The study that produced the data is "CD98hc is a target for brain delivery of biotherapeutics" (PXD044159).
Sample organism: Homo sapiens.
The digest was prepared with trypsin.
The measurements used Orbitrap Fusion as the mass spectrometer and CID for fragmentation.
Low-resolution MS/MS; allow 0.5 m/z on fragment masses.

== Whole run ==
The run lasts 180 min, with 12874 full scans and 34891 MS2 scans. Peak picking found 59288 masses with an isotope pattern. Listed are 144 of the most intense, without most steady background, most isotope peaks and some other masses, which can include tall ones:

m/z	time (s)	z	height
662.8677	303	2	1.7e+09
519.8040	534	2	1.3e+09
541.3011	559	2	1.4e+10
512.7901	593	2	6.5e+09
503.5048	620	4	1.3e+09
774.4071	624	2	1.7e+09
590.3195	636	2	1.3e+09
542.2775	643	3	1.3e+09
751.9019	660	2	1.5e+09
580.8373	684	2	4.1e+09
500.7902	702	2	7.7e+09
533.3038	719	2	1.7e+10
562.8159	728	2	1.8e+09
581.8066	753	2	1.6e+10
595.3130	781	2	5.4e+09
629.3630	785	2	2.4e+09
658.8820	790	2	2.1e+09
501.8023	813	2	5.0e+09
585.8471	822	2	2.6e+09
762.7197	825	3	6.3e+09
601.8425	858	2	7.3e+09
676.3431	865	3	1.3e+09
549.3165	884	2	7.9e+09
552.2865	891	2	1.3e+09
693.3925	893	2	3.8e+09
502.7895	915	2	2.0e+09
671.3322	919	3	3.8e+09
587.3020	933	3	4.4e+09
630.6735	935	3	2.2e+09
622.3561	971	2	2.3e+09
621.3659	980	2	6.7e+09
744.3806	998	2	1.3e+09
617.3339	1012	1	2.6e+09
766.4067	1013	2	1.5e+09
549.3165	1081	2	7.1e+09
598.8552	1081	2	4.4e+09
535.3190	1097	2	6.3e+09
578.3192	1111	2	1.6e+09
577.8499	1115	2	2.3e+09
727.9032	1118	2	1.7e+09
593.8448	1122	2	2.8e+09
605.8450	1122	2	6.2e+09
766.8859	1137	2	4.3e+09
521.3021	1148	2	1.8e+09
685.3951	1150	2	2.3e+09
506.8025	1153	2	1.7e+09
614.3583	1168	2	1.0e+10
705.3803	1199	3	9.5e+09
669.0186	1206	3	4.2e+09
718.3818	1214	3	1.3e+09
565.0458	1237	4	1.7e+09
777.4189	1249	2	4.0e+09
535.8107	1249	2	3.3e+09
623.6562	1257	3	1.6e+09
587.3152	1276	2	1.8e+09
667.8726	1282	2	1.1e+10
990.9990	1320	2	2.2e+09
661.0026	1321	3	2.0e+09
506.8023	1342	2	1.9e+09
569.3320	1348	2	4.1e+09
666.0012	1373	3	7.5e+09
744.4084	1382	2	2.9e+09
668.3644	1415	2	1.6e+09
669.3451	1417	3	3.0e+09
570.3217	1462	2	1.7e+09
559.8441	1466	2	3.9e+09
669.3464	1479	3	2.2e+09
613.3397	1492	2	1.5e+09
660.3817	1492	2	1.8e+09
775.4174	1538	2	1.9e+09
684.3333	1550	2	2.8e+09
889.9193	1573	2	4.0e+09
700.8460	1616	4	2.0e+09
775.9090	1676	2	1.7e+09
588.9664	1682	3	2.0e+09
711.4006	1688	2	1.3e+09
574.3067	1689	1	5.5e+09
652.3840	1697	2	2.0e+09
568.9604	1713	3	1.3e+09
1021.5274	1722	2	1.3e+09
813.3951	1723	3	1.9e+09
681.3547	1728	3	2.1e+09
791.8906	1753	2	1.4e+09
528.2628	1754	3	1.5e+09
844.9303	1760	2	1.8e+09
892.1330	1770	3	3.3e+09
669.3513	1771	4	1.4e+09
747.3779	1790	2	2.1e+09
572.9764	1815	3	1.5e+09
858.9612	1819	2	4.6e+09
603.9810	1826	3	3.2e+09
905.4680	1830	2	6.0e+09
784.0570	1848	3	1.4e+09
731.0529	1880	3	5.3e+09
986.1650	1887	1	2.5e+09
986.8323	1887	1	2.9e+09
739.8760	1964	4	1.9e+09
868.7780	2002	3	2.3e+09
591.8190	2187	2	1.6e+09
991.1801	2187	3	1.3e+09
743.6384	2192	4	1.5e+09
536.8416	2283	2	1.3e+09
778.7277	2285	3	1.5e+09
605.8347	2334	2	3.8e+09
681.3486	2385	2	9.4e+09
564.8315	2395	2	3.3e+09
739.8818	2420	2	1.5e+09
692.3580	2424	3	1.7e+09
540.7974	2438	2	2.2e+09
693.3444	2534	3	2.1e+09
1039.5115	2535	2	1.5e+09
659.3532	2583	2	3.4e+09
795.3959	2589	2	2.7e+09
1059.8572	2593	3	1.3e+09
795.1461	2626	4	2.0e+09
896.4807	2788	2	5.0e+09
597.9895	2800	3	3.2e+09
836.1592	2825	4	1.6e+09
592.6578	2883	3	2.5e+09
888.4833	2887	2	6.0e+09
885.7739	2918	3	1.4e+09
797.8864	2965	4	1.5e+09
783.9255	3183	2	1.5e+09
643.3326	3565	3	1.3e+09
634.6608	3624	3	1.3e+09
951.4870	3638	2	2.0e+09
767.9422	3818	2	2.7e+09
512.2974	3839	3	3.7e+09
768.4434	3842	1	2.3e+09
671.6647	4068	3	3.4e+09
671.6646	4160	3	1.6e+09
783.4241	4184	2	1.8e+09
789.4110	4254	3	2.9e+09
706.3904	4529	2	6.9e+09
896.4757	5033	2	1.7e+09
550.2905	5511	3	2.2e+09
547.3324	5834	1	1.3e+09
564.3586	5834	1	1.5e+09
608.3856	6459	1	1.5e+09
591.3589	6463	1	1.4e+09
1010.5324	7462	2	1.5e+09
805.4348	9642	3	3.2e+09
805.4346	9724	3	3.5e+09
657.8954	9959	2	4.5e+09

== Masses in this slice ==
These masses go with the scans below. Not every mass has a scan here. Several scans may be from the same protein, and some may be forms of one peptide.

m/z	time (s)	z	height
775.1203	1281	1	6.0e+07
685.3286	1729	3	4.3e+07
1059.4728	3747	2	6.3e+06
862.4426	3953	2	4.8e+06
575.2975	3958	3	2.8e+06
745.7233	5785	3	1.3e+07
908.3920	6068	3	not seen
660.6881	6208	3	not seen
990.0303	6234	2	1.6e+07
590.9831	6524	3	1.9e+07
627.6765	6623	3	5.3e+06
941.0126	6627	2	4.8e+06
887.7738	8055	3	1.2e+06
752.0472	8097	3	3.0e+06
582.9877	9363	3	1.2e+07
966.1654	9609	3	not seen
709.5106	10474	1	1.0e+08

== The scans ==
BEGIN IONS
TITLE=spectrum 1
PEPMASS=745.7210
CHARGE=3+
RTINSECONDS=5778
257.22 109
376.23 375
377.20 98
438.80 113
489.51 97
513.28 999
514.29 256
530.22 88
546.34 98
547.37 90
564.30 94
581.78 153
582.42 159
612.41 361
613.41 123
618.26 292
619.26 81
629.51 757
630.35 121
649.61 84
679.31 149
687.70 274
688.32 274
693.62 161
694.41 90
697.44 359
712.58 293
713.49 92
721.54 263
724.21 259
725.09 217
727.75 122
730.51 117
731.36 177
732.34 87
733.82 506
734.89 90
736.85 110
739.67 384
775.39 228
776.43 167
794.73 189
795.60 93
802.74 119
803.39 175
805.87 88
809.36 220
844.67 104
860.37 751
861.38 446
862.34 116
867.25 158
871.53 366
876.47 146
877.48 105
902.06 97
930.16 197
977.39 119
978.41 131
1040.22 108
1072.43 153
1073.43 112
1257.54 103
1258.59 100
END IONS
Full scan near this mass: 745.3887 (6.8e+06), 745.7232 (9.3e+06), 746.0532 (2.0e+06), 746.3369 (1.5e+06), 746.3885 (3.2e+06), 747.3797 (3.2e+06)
Ranked matches:
  [+229.1629]-C[+57.0215]IDLEPDNATTYVHK[+229.1629] at M+1 85%
From: Mitochondrial import receptor subunit TOM70 (TOMM70, O94826)
Peak identities: 257.22 -> y2^2, 376.23 -> y1, 377.20 -> y1 13C, 438.80 -> y5^2, 513.28 -> y2, 514.29 -> y2 13C, 581.78 -> y8^2, 612.41 -> y3, 613.41 -> y3 13C, 618.26 -> b3, 619.26 -> b3 13C, 629.51 -> b9^2, 688.32 -> y10^2, 721.54 -> b11-H2O^2, 730.51 -> b11^2, 731.36 -> b4, 732.34 -> b4 13C, 739.67 -> p-H2O^3, 775.39 -> y4, 809.36 -> y12^2, 860.37 -> b5, 876.47 -> y5, 877.48 -> y5 13C, 930.16 -> b14^2, 977.39 -> y6, 1072.43 -> b7, 1073.43 -> b7 13C, 1257.54 -> b9, 1258.59 -> b9 13C

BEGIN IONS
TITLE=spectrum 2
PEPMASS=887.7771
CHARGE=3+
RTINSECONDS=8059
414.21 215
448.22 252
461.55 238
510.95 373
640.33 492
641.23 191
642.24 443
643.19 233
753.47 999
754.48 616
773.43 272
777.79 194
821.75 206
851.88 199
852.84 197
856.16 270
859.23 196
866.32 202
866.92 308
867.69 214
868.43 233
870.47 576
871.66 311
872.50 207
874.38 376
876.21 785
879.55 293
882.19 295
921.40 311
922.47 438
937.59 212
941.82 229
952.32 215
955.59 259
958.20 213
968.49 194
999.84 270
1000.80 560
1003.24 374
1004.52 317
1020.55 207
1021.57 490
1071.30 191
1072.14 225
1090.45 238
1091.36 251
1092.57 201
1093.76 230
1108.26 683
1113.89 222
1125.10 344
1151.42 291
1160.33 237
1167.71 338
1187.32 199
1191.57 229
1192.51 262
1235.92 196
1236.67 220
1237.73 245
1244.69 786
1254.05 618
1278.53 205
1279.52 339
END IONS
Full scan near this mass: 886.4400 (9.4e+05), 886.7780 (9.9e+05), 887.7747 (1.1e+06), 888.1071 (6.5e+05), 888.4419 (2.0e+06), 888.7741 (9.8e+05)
Ranked matches:
  [+229.1629]-LAPELPAVSEFSTSETMGHSADR 99%
From: Trifunctional enzyme subunit beta, mitochondrial (HADHB, P55084)
Peak identities: 414.21 -> b2, 448.22 -> y4, 640.33 -> b4, 641.23 -> b4 13C, 642.24 -> y6, 643.19 -> y6 13C, 753.47 -> b5, 754.48 -> b5 13C, 773.43 -> y7, 777.79 -> y14^2, 821.75 -> y15^2, 874.38 -> y8, 921.40 -> b7, 1003.24 -> y9, 1020.55 -> b8, 1090.45 -> y10, 1191.57 -> y11, 1236.67 -> b10, 1278.53 -> y12

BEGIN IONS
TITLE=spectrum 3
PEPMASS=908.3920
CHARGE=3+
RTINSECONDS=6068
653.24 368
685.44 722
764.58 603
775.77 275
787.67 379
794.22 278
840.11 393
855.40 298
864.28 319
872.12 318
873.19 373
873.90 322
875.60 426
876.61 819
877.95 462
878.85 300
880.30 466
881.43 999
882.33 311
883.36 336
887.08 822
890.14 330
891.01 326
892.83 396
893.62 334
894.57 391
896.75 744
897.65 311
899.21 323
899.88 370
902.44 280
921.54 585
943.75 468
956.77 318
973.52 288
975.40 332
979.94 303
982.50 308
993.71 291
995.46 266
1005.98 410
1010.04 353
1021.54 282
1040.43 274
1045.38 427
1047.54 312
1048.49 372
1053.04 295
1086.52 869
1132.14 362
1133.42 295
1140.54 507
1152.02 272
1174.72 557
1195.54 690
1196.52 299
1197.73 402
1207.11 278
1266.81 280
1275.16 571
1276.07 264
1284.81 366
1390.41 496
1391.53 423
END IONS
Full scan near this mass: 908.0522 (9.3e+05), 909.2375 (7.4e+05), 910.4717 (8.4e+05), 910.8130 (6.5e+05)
Ranked matches:
  [+229.1629]-VDYC[+57.0215]LLSDHGC[+57.0215]EYSC[+57.0215]VN[+0.9840]MDR 65%
  [+229.1629]-VDYC[+57.0215]LLSDHGC[+57.0215]EYSC[+57.0215]VNMDR at M+1 20%
A deamidated peptide is hard to tell from a heavier isotope of the unmodified one.
From: Matrilin-2 (MATN2, O00339)
Peak identities (top candidate): 775.77 -> b11^2, 840.11 -> b12^2, 880.30 -> b5, 902.44 -> p-H2O^3, 921.54 -> b13^2, 993.71 -> b6, 1045.38 -> y8, 1140.54 -> y18^2, 1152.02 -> b17^2, 1195.54 -> b8, 1196.52 -> b8 13C, 1275.16 -> b19^2

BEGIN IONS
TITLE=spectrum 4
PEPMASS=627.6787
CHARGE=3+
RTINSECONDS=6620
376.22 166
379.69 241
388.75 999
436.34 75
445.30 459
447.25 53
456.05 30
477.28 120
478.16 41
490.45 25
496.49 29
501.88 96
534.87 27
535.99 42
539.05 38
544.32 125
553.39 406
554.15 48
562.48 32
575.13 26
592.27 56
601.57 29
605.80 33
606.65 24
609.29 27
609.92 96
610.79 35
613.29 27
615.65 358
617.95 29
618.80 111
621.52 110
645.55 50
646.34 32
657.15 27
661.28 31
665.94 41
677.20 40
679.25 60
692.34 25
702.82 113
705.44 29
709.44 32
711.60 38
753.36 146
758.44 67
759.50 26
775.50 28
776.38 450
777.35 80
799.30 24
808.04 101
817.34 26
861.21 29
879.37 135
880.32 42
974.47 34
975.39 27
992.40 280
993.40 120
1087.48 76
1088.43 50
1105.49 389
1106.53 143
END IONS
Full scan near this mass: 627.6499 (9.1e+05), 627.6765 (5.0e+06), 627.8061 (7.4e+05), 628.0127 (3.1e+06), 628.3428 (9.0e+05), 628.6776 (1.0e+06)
Ranked matches:
  TFNTSTGGLLLPSDTK[+229.1629] 99%
From: X-ray repair cross-complementing protein 6 (XRCC6, P12956)
Peak identities: 376.22 -> y1, 388.75 -> y5^2, 445.30 -> y6^2, 477.28 -> y2, 478.16 -> y2 13C, 501.88 -> y7^2, 544.32 -> b11-H2O^2, 553.39 -> b11^2, 592.27 -> y3, 615.65 -> y10^2, 661.28 -> y4-H2O, 665.94 -> y11^2, 679.25 -> y4, 702.82 -> b14^2, 753.36 -> b15^2, 776.38 -> y5, 777.35 -> y5 13C, 808.04 -> y14-H2O^2, 879.37 -> b9, 880.32 -> b9 13C, 974.47 -> b10-H2O, 992.40 -> b10, 993.40 -> b10 13C, 1105.49 -> b11, 1106.53 -> b11 13C

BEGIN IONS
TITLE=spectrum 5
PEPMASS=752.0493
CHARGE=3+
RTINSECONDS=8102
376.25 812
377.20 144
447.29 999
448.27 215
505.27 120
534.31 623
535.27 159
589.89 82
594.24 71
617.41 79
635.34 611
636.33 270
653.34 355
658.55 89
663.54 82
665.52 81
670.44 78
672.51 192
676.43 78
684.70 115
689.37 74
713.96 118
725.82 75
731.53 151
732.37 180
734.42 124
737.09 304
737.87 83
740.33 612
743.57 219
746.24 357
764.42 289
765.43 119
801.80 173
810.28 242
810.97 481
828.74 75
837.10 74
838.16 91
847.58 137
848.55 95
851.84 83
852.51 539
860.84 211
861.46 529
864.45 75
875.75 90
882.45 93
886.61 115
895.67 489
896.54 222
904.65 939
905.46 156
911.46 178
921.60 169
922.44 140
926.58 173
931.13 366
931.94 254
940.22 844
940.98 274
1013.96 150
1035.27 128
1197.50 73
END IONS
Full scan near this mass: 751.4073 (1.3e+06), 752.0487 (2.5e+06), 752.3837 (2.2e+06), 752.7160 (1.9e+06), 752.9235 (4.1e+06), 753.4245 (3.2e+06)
Ranked matches:
  GQHLGEQLGFEFFETSAK[+229.1629] 90%
From: Ras-related protein Rab-3C (RAB3C, Q96E17)
Peak identities: 376.25 -> y1, 377.20 -> y1 13C, 447.29 -> y2, 448.27 -> y2 13C, 534.31 -> y3, 535.27 -> y3 13C, 589.89 -> b11-H2O^2, 617.41 -> y4-H2O, 635.34 -> y4, 636.33 -> y4 13C, 663.54 -> b12-H2O^2, 672.51 -> b12^2, 764.42 -> y5, 765.43 -> y5 13C, 810.28 -> b14^2, 851.84 -> b15-H2O^2, 860.84 -> b15^2, 904.65 -> b16^2, 911.46 -> y6, 931.13 -> b17-H2O^2, 940.22 -> b17^2, 1035.27 -> y16^2

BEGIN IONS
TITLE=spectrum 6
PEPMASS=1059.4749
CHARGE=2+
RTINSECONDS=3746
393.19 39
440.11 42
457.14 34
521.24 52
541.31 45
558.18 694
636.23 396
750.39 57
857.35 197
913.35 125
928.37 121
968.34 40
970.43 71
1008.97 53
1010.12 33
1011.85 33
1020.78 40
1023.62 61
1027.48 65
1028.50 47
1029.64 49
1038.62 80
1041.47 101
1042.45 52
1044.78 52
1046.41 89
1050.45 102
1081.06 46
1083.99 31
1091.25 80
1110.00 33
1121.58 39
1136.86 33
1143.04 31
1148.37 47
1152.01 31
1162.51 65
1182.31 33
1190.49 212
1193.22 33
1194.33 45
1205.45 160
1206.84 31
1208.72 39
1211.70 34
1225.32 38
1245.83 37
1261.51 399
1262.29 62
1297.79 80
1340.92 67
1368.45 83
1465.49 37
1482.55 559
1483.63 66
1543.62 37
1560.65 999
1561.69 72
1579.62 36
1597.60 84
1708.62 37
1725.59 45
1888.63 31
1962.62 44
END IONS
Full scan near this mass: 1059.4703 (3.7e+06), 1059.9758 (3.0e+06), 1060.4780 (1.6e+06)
Ranked matches:
  [+229.1629]-YQDNYGGYAPSDGYYR 99%
From: Synaptic vesicle glycoprotein 2B (SV2B, Q7L1I2)
Peak identities: 393.19 -> b1, 521.24 -> b2, 558.18 -> y4, 636.23 -> b3, 750.39 -> b4, 857.35 -> y7, 913.35 -> b5, 928.37 -> y8, 970.43 -> b6, 1027.48 -> b7, 1028.50 -> b7 13C, 1050.45 -> p-H2O^2, 1091.25 -> y9, 1148.37 -> y10, 1162.51 -> a8, 1190.49 -> b8, 1205.45 -> y11, 1261.51 -> b9, 1368.45 -> y12, 1465.49 -> y13-NH3, 1482.55 -> y13, 1483.63 -> y13 13C, 1543.62 -> b12-NH3, 1560.65 -> b12, 1561.69 -> b12 13C, 1579.62 -> y14-H2O, 1597.60 -> y14, 1708.62 -> y15-NH3, 1725.59 -> y15

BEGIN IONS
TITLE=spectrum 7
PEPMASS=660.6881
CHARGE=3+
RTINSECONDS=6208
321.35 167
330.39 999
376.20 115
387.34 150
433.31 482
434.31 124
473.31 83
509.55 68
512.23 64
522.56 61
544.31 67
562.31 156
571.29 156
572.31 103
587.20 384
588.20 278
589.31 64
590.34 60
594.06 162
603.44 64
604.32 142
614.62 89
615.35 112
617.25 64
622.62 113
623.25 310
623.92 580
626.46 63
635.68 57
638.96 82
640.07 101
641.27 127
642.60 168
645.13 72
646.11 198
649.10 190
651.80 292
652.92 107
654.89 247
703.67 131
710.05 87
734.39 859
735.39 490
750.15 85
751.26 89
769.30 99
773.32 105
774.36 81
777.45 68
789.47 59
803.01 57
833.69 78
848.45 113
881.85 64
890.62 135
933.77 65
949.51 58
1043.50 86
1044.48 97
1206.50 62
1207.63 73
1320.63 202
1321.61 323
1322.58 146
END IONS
Ranked matches:
  [+229.1629]-ELVYPPDYNPEGK[+229.1629] at M+1 20%
  [+229.1629]-ELVYPPDYN[+0.9840]PEGK[+229.1629] 5%
A deamidated peptide is hard to tell from a heavier isotope of the unmodified one.
From: X-ray repair cross-complementing protein 6 (XRCC6, P12956), if the peptide is right
Peak identities (top candidate): 330.39 -> y4^2, 376.20 -> y1, 387.34 -> y5^2, 433.31 -> y2, 434.31 -> y2 13C, 522.56 -> b7^2, 544.31 -> y3-H2O, 562.31 -> y3, 571.29 -> b3, 604.32 -> b8^2, 623.25 -> y9^2, 641.27 -> y4-H2O, 651.80 -> b9-H2O^2, 734.39 -> b4, 735.39 -> b4 13C, 773.32 -> y5, 1043.50 -> b7, 1206.50 -> b8, 1320.63 -> b9

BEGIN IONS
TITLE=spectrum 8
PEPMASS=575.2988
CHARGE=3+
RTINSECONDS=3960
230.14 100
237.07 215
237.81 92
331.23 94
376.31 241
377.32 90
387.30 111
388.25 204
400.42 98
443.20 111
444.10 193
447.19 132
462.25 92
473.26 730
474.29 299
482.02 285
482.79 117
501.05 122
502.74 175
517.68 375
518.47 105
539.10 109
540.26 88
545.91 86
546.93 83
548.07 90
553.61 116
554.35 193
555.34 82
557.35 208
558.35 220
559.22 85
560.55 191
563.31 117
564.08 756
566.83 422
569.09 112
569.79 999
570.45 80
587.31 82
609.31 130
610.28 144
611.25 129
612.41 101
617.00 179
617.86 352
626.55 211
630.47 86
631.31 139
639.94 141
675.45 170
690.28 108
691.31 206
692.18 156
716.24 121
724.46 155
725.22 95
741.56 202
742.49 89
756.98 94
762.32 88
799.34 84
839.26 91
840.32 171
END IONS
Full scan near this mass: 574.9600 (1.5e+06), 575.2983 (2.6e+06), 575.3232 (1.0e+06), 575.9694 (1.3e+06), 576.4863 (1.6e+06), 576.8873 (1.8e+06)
Ranked matches:
  YLGLYNDPNSNPK[+229.1629] 99%
From: Electrogenic aspartate/glutamate antiporter SLC25A12, mitochondrial (SLC25A12, O75746)
Peak identities: 376.31 -> y1, 443.20 -> y6^2, 447.19 -> b4, 473.26 -> y2, 474.29 -> y2 13C, 501.05 -> y7^2, 570.45 -> y3-NH3, 587.31 -> y3, 610.28 -> b5, 626.55 -> b11^2, 724.46 -> b6 or y11^2

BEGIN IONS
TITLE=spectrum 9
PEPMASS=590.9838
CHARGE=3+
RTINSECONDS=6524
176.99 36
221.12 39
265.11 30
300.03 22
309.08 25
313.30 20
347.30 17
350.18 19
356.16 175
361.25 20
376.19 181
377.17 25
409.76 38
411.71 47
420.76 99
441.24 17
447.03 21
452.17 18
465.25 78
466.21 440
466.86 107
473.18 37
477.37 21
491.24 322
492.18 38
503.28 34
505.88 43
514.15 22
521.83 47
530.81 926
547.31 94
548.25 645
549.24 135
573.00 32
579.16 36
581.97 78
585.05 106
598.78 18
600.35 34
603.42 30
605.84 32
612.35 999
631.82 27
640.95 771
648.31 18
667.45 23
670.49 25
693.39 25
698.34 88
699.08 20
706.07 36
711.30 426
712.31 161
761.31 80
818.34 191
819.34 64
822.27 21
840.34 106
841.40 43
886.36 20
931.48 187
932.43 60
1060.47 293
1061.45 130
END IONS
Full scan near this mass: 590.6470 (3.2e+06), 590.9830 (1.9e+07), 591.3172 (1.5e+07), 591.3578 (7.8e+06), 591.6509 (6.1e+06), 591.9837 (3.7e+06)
Ranked matches:
  [+229.1629]-AMDTLGIEYGDK[+229.1629] 99%
From: Guanine nucleotide-binding protein G(o) subunit alpha (GNAO1, P09471)
Peak identities: 356.16 -> y4^2, 376.19 -> y1, 377.17 -> y1 13C, 409.76 -> b6^2, 420.76 -> y5^2, 466.21 -> b7^2, 473.18 -> y2-H2O, 477.37 -> y6^2, 491.24 -> y2, 492.18 -> y2 13C, 505.88 -> y7^2, 521.83 -> b8-H2O^2, 530.81 -> b8^2, 547.31 -> b3, 548.25 -> y3, 549.24 -> y3 13C, 585.05 -> p-H2O^3, 612.35 -> b9^2, 631.82 -> b10-H2O^2, 640.95 -> b10^2, 648.31 -> b4, 670.49 -> y10^2, 693.39 -> y4-H2O, 698.34 -> b11^2, 711.30 -> y4, 712.31 -> y4 13C, 761.31 -> b5, 818.34 -> b6, 819.34 -> b6 13C, 822.27 -> y5-H2O, 840.34 -> y5, 841.40 -> y5 13C, 931.48 -> b7, 932.43 -> b7 13C, 1060.47 -> b8, 1061.45 -> b8 13C

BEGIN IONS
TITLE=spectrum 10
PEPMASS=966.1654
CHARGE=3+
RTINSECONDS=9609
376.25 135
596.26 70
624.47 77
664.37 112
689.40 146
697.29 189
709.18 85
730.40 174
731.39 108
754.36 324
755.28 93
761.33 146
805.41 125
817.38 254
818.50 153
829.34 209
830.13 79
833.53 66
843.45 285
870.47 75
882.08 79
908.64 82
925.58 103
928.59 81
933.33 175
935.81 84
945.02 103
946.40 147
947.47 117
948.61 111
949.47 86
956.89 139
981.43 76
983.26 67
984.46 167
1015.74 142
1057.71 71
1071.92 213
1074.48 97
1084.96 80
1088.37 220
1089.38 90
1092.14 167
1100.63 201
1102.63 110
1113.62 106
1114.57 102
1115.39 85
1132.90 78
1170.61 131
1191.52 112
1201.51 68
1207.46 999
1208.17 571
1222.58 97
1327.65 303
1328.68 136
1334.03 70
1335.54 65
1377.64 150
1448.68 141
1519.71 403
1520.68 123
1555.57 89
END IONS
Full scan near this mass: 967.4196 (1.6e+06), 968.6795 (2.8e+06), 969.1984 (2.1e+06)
Ranked matches:
  [+229.1629]-SIELDGTFVGAEAPGELGGLGPGPAEAR 90%
From: Sodium/calcium exchanger 2 (SLC8A2, Q9UPR5)
Peak identities: 596.26 -> b9^2, 689.40 -> y15^2, 697.29 -> y7, 754.36 -> y8, 755.28 -> y8 13C, 981.43 -> y11, 1015.74 -> b19^2, 1071.92 -> b20^2, 1074.48 -> b8-H2O, 1100.63 -> b21^2, 1191.52 -> b9, 1377.64 -> y15, 1448.68 -> y16 or b12, 1519.71 -> b13, 1520.68 -> b13 13C

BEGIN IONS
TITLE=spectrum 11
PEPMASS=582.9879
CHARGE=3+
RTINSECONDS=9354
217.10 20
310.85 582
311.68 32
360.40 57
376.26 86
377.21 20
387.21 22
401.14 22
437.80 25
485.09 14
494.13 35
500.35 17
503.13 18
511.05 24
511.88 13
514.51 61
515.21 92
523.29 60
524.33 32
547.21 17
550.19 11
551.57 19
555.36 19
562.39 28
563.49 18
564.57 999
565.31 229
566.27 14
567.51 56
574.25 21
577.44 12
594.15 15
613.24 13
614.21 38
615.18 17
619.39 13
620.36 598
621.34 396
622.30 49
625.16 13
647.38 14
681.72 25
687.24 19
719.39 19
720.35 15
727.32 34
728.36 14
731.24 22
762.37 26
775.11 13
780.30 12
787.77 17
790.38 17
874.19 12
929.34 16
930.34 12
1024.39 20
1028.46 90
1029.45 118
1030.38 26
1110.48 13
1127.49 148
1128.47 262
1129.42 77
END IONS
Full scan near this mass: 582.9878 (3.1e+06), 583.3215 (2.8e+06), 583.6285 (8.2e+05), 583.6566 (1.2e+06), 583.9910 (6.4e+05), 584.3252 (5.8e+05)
Ranked matches:
  AQDEGLLSDVVPFK[+229.1629] 99%
From: Trifunctional enzyme subunit beta, mitochondrial (HADHB, P55084)
Peak identities: 310.85 -> y3^2, 360.40 -> y4^2, 376.26 -> y1, 377.21 -> y1 13C, 511.05 -> y7^2, 515.21 -> b10^2, 523.29 -> y2, 564.57 -> b11^2, 567.51 -> y8^2, 614.21 -> b6, 615.18 -> b6 13C, 620.36 -> y3, 727.32 -> b7, 728.36 -> b7 13C, 929.34 -> b9, 1028.46 -> b10, 1127.49 -> b11

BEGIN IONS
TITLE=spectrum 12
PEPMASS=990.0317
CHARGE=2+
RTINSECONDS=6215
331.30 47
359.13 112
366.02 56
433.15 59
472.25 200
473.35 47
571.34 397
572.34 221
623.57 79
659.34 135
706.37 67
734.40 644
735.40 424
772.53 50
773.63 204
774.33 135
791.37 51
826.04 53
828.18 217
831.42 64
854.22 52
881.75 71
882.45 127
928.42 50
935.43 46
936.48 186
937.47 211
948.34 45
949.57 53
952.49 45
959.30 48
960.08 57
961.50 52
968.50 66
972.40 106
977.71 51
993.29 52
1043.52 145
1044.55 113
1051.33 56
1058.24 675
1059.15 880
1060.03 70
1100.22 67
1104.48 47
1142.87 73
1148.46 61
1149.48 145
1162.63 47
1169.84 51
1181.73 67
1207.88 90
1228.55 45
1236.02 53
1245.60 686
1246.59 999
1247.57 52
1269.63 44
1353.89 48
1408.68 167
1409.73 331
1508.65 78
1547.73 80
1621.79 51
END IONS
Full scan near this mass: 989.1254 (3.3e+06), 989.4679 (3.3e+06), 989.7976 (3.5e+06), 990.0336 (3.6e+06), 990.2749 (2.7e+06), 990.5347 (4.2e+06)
Ranked matches:
  [+229.1629]-ELVYPPDYNPEGK[+229.1629] 99%
From: X-ray repair cross-complementing protein 6 (XRCC6, P12956)
Peak identities: 331.30 -> a1, 359.13 -> b1, 433.15 -> y2, 472.25 -> b2, 473.35 -> b2 13C, 571.34 -> b3, 659.34 -> y4, 706.37 -> a4, 734.40 -> b4, 831.42 -> b5, 928.42 -> b6, 936.48 -> y6, 1043.52 -> b7, 1044.55 -> b7 13C, 1148.46 -> y8, 1228.55 -> y9-NH3, 1245.60 -> y9, 1408.68 -> y10

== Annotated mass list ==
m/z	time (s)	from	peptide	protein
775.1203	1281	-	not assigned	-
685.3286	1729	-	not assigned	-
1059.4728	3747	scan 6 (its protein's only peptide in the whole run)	[+229.1629]-YQDNYGGYAPSDGYYR	SV2B (rests on one peptide)
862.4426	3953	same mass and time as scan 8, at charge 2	YLGLYNDPNSNPK[+229.1629]	SLC25A12
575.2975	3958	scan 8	YLGLYNDPNSNPK[+229.1629]	SLC25A12
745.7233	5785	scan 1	[+229.1629]-C[+57.0215]IDLEPDNATTYVHK[+229.1629] at M+1	TOMM70
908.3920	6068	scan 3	[+229.1629]-VDYC[+57.0215]LLSDHGC[+57.0215]EYSC[+57.0215]VN[+0.9840]MDR (uncertain)	MATN2
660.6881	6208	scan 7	[+229.1629]-ELVYPPDYNPEGK[+229.1629] at M+1 (only a guess)	XRCC6, if the peptide is right
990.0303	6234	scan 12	[+229.1629]-ELVYPPDYNPEGK[+229.1629]	XRCC6
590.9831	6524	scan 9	[+229.1629]-AMDTLGIEYGDK[+229.1629]	GNAO1
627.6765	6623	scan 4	TFNTSTGGLLLPSDTK[+229.1629]	XRCC6
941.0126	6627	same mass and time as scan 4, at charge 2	TFNTSTGGLLLPSDTK[+229.1629]	XRCC6
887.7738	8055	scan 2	[+229.1629]-LAPELPAVSEFSTSETMGHSADR	HADHB
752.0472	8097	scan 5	GQHLGEQLGFEFFETSAK[+229.1629]	RAB3C
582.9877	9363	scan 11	AQDEGLLSDVVPFK[+229.1629]	HADHB
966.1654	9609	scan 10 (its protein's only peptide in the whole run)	[+229.1629]-SIELDGTFVGAEAPGELGGLGPGPAEAR	SLC8A2 (rests on one peptide)
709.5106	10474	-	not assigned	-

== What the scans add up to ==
- Scans 2 and 11: 2 peptides of Trifunctional enzyme subunit beta, mitochondrial (HADHB, P55084). These scans cover residues 207-229 and 255-268 of its 474 residues.
- Scans 4 and 12: 2 peptides of X-ray repair cross-complementing protein 6 (XRCC6, P12956). These scans cover residues 302-317 and 527-539 of its 609 residues. Scan 7 may belong here too.